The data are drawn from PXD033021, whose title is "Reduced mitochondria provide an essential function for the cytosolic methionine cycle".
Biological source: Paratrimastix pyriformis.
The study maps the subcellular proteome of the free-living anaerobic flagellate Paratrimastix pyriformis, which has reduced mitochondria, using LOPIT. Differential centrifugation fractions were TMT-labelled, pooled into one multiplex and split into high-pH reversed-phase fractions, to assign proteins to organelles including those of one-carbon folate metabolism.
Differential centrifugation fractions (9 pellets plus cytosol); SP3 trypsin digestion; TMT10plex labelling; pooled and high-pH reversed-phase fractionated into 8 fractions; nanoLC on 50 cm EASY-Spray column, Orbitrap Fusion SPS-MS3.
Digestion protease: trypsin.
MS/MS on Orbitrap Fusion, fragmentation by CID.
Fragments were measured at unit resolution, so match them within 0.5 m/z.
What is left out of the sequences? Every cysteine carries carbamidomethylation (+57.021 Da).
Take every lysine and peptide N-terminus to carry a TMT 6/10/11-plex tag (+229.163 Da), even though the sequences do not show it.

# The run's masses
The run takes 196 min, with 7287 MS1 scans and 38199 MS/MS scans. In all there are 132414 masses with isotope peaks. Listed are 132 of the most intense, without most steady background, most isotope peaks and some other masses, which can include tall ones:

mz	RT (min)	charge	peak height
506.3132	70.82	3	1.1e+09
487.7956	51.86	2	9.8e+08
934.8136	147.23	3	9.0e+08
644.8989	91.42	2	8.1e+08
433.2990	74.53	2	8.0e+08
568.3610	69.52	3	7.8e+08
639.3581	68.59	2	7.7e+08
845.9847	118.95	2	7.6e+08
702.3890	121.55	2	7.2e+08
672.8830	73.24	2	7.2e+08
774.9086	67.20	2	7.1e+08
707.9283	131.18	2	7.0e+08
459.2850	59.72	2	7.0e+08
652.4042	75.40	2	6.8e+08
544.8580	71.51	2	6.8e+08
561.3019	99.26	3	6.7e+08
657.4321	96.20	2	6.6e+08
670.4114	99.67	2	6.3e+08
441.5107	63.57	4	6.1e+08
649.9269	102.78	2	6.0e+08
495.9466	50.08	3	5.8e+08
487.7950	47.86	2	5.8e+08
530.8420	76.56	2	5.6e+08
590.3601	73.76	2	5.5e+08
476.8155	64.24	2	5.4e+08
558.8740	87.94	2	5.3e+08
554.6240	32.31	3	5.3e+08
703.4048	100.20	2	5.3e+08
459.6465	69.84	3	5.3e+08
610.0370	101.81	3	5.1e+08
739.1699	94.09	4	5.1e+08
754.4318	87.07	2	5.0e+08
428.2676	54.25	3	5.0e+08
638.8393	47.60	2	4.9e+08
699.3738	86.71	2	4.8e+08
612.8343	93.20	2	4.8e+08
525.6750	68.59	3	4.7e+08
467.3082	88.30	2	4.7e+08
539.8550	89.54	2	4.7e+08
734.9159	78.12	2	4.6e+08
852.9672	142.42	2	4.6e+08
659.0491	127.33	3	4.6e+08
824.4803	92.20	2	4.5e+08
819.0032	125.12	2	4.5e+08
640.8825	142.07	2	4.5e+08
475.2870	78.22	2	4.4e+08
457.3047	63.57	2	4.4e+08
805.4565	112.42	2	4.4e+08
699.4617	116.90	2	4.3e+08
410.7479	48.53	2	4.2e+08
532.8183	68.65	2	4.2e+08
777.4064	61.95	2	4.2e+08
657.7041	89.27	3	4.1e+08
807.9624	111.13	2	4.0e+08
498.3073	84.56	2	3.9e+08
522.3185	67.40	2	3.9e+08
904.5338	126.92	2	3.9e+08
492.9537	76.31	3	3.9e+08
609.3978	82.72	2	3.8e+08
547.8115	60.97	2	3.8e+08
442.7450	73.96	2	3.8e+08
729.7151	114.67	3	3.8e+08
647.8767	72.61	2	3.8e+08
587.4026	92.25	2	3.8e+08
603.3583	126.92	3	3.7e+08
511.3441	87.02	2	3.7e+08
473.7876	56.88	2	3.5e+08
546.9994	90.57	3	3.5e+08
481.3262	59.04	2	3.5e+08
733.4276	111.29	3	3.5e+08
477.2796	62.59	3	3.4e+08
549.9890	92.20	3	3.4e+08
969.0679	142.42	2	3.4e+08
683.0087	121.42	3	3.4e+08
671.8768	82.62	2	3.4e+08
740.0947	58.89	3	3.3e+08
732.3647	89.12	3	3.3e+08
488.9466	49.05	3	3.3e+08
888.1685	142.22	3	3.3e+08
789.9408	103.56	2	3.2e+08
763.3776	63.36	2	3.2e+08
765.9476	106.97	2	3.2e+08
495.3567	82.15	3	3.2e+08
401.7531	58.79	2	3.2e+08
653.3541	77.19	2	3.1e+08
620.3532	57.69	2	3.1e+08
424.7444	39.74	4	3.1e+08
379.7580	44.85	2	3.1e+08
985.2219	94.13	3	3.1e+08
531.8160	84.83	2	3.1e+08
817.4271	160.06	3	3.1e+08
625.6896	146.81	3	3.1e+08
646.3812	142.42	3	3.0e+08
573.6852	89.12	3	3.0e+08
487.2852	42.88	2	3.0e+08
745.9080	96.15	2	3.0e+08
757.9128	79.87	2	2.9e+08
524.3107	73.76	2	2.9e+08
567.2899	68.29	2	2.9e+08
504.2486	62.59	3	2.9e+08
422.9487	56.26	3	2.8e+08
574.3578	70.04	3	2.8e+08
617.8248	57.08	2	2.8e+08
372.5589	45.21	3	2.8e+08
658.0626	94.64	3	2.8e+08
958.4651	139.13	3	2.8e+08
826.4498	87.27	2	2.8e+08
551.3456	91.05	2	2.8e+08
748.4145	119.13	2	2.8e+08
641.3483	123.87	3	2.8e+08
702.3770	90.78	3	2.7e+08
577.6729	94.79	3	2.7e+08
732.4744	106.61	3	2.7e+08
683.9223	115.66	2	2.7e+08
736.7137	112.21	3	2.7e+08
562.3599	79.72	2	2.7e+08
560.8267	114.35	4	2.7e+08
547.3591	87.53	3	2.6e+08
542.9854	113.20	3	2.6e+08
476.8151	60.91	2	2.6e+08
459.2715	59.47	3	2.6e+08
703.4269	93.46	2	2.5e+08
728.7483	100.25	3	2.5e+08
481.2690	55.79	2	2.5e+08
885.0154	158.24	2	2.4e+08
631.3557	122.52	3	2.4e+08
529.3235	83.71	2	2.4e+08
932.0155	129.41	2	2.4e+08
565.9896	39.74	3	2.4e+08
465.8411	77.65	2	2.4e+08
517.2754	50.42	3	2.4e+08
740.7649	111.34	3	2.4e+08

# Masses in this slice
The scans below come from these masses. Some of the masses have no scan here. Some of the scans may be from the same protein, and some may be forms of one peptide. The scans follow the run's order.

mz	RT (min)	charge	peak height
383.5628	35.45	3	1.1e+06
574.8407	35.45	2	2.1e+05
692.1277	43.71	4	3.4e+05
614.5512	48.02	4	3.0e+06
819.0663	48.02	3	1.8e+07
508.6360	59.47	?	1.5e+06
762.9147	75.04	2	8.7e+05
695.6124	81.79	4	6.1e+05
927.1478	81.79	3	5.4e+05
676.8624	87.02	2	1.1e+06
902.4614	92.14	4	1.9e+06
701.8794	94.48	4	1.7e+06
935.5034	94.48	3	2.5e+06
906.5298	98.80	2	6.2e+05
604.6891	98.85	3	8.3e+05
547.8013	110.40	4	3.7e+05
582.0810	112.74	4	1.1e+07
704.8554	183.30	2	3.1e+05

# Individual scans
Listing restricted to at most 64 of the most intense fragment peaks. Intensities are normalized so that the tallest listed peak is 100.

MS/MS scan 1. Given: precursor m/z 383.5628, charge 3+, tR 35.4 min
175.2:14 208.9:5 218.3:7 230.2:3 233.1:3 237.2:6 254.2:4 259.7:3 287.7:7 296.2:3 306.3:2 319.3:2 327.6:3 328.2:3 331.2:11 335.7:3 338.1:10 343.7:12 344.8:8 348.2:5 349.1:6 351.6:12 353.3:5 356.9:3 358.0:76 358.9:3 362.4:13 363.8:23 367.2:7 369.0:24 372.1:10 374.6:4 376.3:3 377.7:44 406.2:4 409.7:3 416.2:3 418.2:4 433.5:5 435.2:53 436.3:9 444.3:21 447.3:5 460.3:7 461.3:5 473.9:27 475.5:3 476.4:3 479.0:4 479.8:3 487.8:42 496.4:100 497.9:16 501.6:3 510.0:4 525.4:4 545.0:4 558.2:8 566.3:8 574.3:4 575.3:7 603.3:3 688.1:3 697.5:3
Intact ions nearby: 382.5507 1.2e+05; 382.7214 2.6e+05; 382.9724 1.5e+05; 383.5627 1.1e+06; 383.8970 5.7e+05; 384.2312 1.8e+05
What it could be: {"TINRPYR": 0.99}
Protein: CUB domain-containing protein (PAPYR_7795, A0ABQ8UC56)
Identified fragments: y(1) = 175.2, y(4)(2+) = 296.2, b(1) = 331.2, y(2) = 338.1, b(4)(2+) = 358.0, parent-H2O(3+) = 377.7, b(5)(2+) = 406.2, y(6)(2+) = 409.7, y(3) = 435.2, y(3) M+1 = 436.3, b(2) = 444.3, b(6)(2+) = 487.8, b(3) = 558.2

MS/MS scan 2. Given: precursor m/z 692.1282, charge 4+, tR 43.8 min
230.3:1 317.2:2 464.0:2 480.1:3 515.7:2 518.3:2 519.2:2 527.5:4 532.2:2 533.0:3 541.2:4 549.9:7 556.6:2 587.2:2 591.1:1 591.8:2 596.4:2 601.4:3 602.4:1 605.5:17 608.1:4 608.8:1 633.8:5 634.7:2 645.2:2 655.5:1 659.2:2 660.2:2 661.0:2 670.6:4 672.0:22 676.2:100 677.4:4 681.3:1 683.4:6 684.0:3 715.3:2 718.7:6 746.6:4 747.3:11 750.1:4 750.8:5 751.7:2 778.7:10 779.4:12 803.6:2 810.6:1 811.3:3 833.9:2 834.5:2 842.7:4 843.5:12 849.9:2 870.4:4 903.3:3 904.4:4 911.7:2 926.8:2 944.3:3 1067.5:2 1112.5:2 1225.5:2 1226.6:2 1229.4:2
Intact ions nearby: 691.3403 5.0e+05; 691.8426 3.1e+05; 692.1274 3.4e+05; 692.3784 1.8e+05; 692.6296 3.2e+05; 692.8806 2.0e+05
What it could be: {"QTQQQTHQGPILM[Oxidation]SGQRPQK": 0.99}
Protein: CUB domain-containing protein (PAPYR_7795, A0ABQ8UC56)
Identified fragments: b(3) = 587.2, y(3) = 601.4, b(8)(2+) = 605.5, y(11)(2+) = 750.8, y(12)(2+) = 779.4, b(5) = 843.5, b(6) = 944.3

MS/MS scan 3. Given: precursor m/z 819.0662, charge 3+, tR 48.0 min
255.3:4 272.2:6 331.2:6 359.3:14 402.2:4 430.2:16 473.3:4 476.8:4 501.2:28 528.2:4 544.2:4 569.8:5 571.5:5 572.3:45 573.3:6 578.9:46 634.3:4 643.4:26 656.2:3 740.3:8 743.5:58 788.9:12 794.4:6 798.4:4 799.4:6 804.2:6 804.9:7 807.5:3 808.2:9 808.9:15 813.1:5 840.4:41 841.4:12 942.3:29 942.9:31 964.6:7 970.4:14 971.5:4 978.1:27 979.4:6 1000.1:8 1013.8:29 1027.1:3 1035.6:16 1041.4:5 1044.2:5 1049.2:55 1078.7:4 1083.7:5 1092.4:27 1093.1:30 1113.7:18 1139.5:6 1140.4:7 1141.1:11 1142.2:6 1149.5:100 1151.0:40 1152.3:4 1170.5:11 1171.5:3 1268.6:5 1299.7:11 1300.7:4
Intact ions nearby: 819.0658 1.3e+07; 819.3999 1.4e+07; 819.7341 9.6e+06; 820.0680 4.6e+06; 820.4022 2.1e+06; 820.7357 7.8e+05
What it could be: {"EAAAPATEAEECRPSQAANPR": 0.99}
Protein: CUB domain-containing protein (PAPYR_7795, A0ABQ8UC56)
Identified fragments: y(2) = 272.2, a(1) = 331.2, b(1) = 359.3, a(2) = 402.2, b(2) = 430.2, a(3) = 473.3, b(3) = 501.2, y(5) = 528.2, y(10)-H2O(2+) = 569.8, b(4) = 572.3, b(4) M+1 = 573.3, y(10)(2+) = 578.9, y(11)-H2O(2+) = 634.3, y(11)(2+) = 643.4, y(6) = 656.2, b(6) = 740.3, y(13)(2+) or y(7) = 743.5, b(13)(2+) = 808.9, y(8) = 840.4, y(17)(2+) = 942.9, b(16)(2+) = 964.6, b(8) = 970.4, b(8) M+1 = 971.5, y(18)(2+) = 978.1, b(17)(2+) = 1000.1, y(19)(2+) = 1013.8, b(18)(2+) = 1035.6, b(9) = 1041.4, y(20)(2+) = 1049.2, b(19)(2+) = 1092.4, y(10)-NH3 = 1139.5, b(20)(2+) = 1141.1, b(10) = 1170.5, b(10) M+1 = 1171.5, b(11) = 1299.7, b(11) M+1 = 1300.7

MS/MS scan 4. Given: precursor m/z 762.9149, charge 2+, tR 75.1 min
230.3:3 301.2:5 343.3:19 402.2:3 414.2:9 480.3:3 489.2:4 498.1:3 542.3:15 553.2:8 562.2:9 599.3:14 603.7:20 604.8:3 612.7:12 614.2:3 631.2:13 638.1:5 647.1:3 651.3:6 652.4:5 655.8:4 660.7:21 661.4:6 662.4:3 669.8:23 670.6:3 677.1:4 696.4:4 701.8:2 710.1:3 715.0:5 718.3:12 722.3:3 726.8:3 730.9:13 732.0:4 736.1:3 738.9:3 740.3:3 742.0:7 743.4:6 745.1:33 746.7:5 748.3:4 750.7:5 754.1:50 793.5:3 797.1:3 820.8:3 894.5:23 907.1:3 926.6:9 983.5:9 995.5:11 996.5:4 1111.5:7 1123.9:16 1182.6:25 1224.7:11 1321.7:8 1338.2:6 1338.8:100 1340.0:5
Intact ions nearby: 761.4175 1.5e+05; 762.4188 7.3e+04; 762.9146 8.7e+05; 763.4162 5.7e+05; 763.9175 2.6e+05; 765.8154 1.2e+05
What it could be: {"IAQGPPTTQTNPA": 0.99}
Protein: CUB domain-containing protein (PAPYR_7795, A0ABQ8UC56)
Identified fragments: y(3) = 301.2, b(1) = 343.3, y(4) = 402.2, b(2) = 414.2, b(3) = 542.3, b(4) = 599.3, y(6)-NH3 = 614.2, y(6) = 631.2, b(5) = 696.4, parent-H2O(2+) = 754.1, b(6) = 793.5, b(7) = 894.5, y(9) = 926.6, y(10) = 983.5, b(8) = 995.5, b(8) M+1 = 996.5, y(11) = 1111.5, y(12) = 1182.6, b(10) = 1224.7, b(11)-NH3 = 1321.7, b(11) = 1338.8

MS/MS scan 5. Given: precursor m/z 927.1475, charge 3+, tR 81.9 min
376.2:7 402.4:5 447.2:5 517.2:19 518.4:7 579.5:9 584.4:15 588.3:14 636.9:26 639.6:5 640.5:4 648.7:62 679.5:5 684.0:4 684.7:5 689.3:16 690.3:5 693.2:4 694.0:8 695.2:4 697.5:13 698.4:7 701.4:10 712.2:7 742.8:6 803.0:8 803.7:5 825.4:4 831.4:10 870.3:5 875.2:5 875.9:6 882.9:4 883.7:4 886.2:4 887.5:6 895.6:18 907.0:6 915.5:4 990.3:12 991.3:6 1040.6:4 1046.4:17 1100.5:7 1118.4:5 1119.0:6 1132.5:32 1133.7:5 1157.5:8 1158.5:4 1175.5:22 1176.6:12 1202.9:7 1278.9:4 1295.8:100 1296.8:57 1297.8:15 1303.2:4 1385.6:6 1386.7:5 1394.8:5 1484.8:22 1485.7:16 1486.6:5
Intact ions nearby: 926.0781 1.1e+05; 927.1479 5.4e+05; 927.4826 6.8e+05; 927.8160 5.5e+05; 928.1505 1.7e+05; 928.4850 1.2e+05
What it could be: {"TAN[Deamidated]GDGEDQGPLVPSANTQLHAK": 0.95}
Protein: CUB domain-containing protein (PAPYR_7795, A0ABQ8UC56)
Identified fragments: y(1) = 376.2, y(2) = 447.2, b(3) = 517.2, b(3) M+1 = 518.4, y(3) = 584.4, b(10)(2+) = 588.3, b(11)(2+) = 636.9, y(10)(2+) = 648.7, y(4)-H2O = 679.5, b(5) = 689.3, b(5) M+1 = 690.3, y(4) = 697.5, y(4) M+1 = 698.4, b(13)(2+) = 742.8, y(13)(2+) = 803.0, y(14)(2+) = 831.4, b(16)(2+) = 870.3, y(15)(2+) = 895.6, b(8) = 990.3, b(8) M+1 = 991.3, y(7) = 1040.6, y(18)(2+) = 1046.4, b(9)-H2O = 1100.5, b(9) = 1118.4, y(20)(2+) = 1132.5, b(10)-H2O = 1157.5, b(10)-H2O M+1 = 1158.5, b(10) = 1175.5, b(10) M+1 = 1176.6, y(10) = 1295.8, y(10) M+1 = 1296.8, b(12) = 1385.6, b(12) M+1 = 1386.7, y(11) = 1394.8, b(13) = 1484.8, b(13) M+1 = 1485.7

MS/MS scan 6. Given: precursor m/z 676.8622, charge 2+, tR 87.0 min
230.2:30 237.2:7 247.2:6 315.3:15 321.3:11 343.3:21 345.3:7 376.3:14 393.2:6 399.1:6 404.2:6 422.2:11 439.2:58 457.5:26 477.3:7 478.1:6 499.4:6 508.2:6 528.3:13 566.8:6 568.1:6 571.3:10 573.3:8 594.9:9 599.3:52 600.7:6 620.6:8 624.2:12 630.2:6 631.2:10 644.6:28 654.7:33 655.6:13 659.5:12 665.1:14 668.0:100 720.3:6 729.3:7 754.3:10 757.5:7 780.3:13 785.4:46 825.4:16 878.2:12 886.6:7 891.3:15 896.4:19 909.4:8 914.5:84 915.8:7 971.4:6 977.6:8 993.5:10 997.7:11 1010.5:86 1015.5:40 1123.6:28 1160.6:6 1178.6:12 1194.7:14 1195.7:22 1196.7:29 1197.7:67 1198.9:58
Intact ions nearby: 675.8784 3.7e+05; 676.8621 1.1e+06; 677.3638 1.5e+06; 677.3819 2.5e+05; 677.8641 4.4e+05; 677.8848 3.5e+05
What it could be: {"INAAWETYR": 0.99}
Protein: tRNA-splicing endonuclease positive effector (PAPYR_10549, A0ABQ8U5S2)
Identified fragments: a(1) = 315.3, b(1) = 343.3, y(6)-H2O(2+) = 404.2, y(3)-NH3 = 422.2, y(3) = 439.2, b(3) = 528.3, y(4) = 568.1, b(4) = 599.3, parent-H2O(2+) = 668.0, y(5) = 754.3, a(5) = 757.5, b(5) = 785.4, y(6) = 825.4, y(7) = 896.4, b(6) = 914.5, y(8)-NH3 = 993.5, y(8) = 1010.5, b(7) = 1015.5, b(8)-H2O = 1160.6, b(8) = 1178.6

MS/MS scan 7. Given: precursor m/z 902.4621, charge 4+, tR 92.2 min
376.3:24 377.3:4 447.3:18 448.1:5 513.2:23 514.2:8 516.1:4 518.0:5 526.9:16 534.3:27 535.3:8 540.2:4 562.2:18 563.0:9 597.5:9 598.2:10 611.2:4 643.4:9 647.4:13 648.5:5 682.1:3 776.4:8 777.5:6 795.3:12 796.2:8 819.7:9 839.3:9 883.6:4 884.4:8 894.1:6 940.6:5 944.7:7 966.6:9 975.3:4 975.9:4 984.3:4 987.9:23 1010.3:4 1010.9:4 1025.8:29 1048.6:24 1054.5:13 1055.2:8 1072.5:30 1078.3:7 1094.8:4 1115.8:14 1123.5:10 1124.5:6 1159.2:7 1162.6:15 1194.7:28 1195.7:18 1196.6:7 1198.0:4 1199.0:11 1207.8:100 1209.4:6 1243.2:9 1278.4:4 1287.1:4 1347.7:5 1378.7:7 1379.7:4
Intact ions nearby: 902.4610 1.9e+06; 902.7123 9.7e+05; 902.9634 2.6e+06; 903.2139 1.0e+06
What it could be: {"GPEPGQQEAAPSPLSQQQQQQQQMELSAK": 0.99}
Protein: tRNA-splicing endonuclease positive effector (PAPYR_10549, A0ABQ8U5S2)
Identified fragments: y(1) = 376.3, y(1) M+1 = 377.3, y(2) = 447.3, y(2) M+1 = 448.1, b(3) = 513.2, b(3) M+1 = 514.2, b(8)(2+) = 526.9, y(3) = 534.3, y(3) M+1 = 535.3, b(9)(2+) = 562.2, y(4) = 647.4, y(4) M+1 = 648.5, y(5) = 776.4, b(6) = 795.3, b(6) M+1 = 796.2, y(14)(2+) or b(17)(2+) = 966.6, y(15)(2+) = 1010.3, b(9) = 1123.5, b(9) M+1 = 1124.5, b(10) = 1194.7, b(10) M+1 = 1195.7, y(19)-H2O(2+) = 1198.0, b(12) = 1378.7, b(12) M+1 = 1379.7

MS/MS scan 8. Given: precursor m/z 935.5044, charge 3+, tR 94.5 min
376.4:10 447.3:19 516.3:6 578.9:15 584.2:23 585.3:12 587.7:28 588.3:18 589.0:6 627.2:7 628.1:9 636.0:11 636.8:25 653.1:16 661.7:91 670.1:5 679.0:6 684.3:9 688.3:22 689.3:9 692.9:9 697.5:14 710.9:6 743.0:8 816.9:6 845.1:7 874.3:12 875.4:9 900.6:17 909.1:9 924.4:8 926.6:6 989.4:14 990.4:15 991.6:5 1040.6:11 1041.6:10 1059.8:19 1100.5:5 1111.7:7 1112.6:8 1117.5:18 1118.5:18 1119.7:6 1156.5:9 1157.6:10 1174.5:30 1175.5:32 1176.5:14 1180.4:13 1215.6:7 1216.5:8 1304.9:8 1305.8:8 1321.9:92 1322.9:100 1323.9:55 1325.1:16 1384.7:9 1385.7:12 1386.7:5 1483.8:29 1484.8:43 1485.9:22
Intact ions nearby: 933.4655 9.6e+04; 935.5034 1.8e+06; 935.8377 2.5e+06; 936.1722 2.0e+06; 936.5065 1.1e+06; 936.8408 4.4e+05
What it could be: {"TANGDGEDQGPLVPLANTQLHAK": 0.99}
Protein: a variant or close relative of CUB domain-containing protein (PAPYR_7795, A0ABQ8UC56)
Identified fragments: y(1) = 376.4, y(2) = 447.3, b(3) = 516.3, y(3) = 584.2, b(11)-H2O(2+) = 627.2, y(10)(2+) = 661.7, b(5) = 688.3, b(5) M+1 = 689.3, b(12)(2+) = 692.9, y(4) = 697.5, y(11)(2+) = 710.9, b(7) or b(16)-H2O(2+) = 874.3, y(6) = 926.6, b(8) = 989.4, b(18)(2+) = 990.4, y(7) = 1040.6, b(9)-NH3 = 1100.5, y(8) = 1111.7, b(9) = 1117.5, b(10)-H2O = 1156.5, b(10)-NH3 = 1157.6, b(10) = 1174.5, y(10) = 1321.9, b(12) = 1384.7, b(13) = 1483.8

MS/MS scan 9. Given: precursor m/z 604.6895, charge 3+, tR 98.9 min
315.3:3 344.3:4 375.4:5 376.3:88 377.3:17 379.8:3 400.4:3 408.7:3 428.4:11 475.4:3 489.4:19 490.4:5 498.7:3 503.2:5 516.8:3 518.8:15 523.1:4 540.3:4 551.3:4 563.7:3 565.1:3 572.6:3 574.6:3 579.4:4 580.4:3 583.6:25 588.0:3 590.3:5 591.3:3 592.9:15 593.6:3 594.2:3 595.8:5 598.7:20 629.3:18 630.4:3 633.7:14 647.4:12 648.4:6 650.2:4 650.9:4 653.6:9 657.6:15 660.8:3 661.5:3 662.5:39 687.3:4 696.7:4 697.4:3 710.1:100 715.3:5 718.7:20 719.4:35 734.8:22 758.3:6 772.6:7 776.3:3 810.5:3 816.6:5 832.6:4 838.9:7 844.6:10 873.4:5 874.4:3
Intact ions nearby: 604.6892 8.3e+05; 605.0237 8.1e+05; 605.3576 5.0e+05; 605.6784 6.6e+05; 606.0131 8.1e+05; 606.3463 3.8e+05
What it could be: {"SSVVLTGYEGTIK": 0.99}
Protein: CUB domain-containing protein (PAPYR_7795, A0ABQ8UC56)
Identified fragments: y(1) = 376.3, y(1) M+1 = 377.3, b(7)-H2O(2+) = 428.4, y(2) = 489.4, y(2) M+1 = 490.4, b(3) = 503.2, b(8)(2+) = 518.8, b(9)(2+) = 583.6, parent-H2O(3+) = 598.7, y(4) = 647.4, y(4) M+1 = 648.4, b(11)-H2O(2+) = 653.6, b(11)(2+) = 662.5, b(12)-H2O(2+) = 710.1, b(5) = 715.3, b(6) = 816.6

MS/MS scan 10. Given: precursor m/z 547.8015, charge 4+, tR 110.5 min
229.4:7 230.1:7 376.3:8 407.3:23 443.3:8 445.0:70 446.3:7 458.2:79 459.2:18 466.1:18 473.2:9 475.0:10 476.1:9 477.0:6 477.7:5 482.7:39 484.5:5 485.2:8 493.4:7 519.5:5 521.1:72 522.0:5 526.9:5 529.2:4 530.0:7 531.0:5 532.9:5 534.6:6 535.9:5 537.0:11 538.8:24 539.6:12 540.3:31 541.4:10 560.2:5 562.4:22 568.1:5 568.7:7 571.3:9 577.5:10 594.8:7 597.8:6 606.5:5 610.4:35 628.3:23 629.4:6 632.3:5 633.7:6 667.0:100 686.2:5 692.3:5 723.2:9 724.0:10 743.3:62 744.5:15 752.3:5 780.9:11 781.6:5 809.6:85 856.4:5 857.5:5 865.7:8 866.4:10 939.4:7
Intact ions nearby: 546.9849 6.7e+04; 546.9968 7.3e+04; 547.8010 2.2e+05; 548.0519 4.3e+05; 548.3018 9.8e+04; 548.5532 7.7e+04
What it could be: {"DHQDRPLQLLDGLPWR": 0.99}
Protein: tRNA-splicing endonuclease positive effector (PAPYR_10549, A0ABQ8U5S2)
Identified fragments: b(8)(3+) = 407.3, b(9)(3+) = 445.0, y(3) = 458.2, y(3) M+1 = 459.2, y(8)(2+) = 485.2, b(11)(3+) = 521.1, b(12)(3+) or y(9)-H2O(2+) = 540.3, y(4) = 571.3, b(8)(2+) or b(3) = 610.4, y(5) = 628.3, y(5) M+1 = 629.4, b(9)(2+) = 667.0, y(6) = 743.3, y(6) M+1 = 744.5, b(11)(2+) or y(13)-H2O(2+) = 780.9, b(12)(2+) = 809.6, y(7) = 856.4, b(13)(2+) = 866.4

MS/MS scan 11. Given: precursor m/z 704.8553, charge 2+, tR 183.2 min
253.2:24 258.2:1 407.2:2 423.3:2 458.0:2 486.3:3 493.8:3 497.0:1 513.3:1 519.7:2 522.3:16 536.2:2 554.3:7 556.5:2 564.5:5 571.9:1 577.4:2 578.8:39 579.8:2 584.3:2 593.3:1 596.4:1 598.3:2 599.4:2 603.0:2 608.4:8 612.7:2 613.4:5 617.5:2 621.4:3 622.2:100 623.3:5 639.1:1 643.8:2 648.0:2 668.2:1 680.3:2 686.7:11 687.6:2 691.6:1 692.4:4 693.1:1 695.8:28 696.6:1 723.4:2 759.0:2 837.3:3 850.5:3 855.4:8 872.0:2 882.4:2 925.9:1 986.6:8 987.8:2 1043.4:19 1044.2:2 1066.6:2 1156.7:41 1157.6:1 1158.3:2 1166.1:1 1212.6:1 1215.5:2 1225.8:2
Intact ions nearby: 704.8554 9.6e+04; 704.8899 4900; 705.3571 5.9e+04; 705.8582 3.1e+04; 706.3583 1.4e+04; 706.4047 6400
What it could be: {"LDFSYMGLSF": 0.99}
Protein: a variant or close relative of CUB domain-containing protein (PAPYR_7795, A0ABQ8UC56)
Identified fragments: y(2) = 253.2, y(4) = 423.3, y(5)-H2O = 536.2, y(5) = 554.3, b(4) = 692.4, parent-H2O(2+) = 695.8, b(5)-H2O = 837.3, b(5) = 855.4, b(6) = 986.6, b(6) M+1 = 987.8, b(7) = 1043.4, y(9) = 1066.6, b(8) = 1156.7, b(8) M+1 = 1157.6

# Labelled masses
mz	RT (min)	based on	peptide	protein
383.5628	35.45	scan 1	TINRPYR	CUB domain-containing protein (A0ABQ8UC56)
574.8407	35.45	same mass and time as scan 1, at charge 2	TINRPYR	CUB domain-containing protein (A0ABQ8UC56)
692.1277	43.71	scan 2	QTQQQTHQGPILM[Oxidation]SGQRPQK	CUB domain-containing protein (A0ABQ8UC56)
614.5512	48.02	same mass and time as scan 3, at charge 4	EAAAPATEAEECRPSQAANPR	CUB domain-containing protein (A0ABQ8UC56)
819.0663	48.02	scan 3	EAAAPATEAEECRPSQAANPR	CUB domain-containing protein (A0ABQ8UC56)
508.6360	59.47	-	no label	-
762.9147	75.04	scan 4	IAQGPPTTQTNPA	CUB domain-containing protein (A0ABQ8UC56)
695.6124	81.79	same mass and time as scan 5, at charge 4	TAN[Deamidated]GDGEDQGPLVPSANTQLHAK	CUB domain-containing protein (A0ABQ8UC56)
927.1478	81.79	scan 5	TAN[Deamidated]GDGEDQGPLVPSANTQLHAK	CUB domain-containing protein (A0ABQ8UC56)
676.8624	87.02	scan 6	INAAWETYR	tRNA-splicing endonuclease positive effector (A0ABQ8U5S2)
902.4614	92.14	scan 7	GPEPGQQEAAPSPLSQQQQQQQQMELSAK	tRNA-splicing endonuclease positive effector (A0ABQ8U5S2)
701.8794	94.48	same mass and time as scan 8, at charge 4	TANGDGEDQGPLVPLANTQLHAK	a variant or close relative of CUB domain-containing protein (A0ABQ8UC56)
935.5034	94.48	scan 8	TANGDGEDQGPLVPLANTQLHAK	a variant or close relative of CUB domain-containing protein (A0ABQ8UC56)
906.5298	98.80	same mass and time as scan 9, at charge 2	SSVVLTGYEGTIK	CUB domain-containing protein (A0ABQ8UC56)
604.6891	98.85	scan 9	SSVVLTGYEGTIK	CUB domain-containing protein (A0ABQ8UC56)
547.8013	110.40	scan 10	DHQDRPLQLLDGLPWR	tRNA-splicing endonuclease positive effector (A0ABQ8U5S2)
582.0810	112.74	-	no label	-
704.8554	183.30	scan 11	LDFSYMGLSF	a variant or close relative of CUB domain-containing protein (A0ABQ8UC56)

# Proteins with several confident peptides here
- Scans 1, 2, 3, 4, 5, 8, 9 and 11: 8 peptides of CUB domain-containing protein (PAPYR_7795, A0ABQ8UC56) or of its close relatives.
- Scans 6, 7 and 10: 3 peptides of tRNA-splicing endonuclease positive effector (PAPYR_10549, A0ABQ8U5S2). These scans cover residues 379-387, 948-963 and 1179-1207 of its 3214 residues.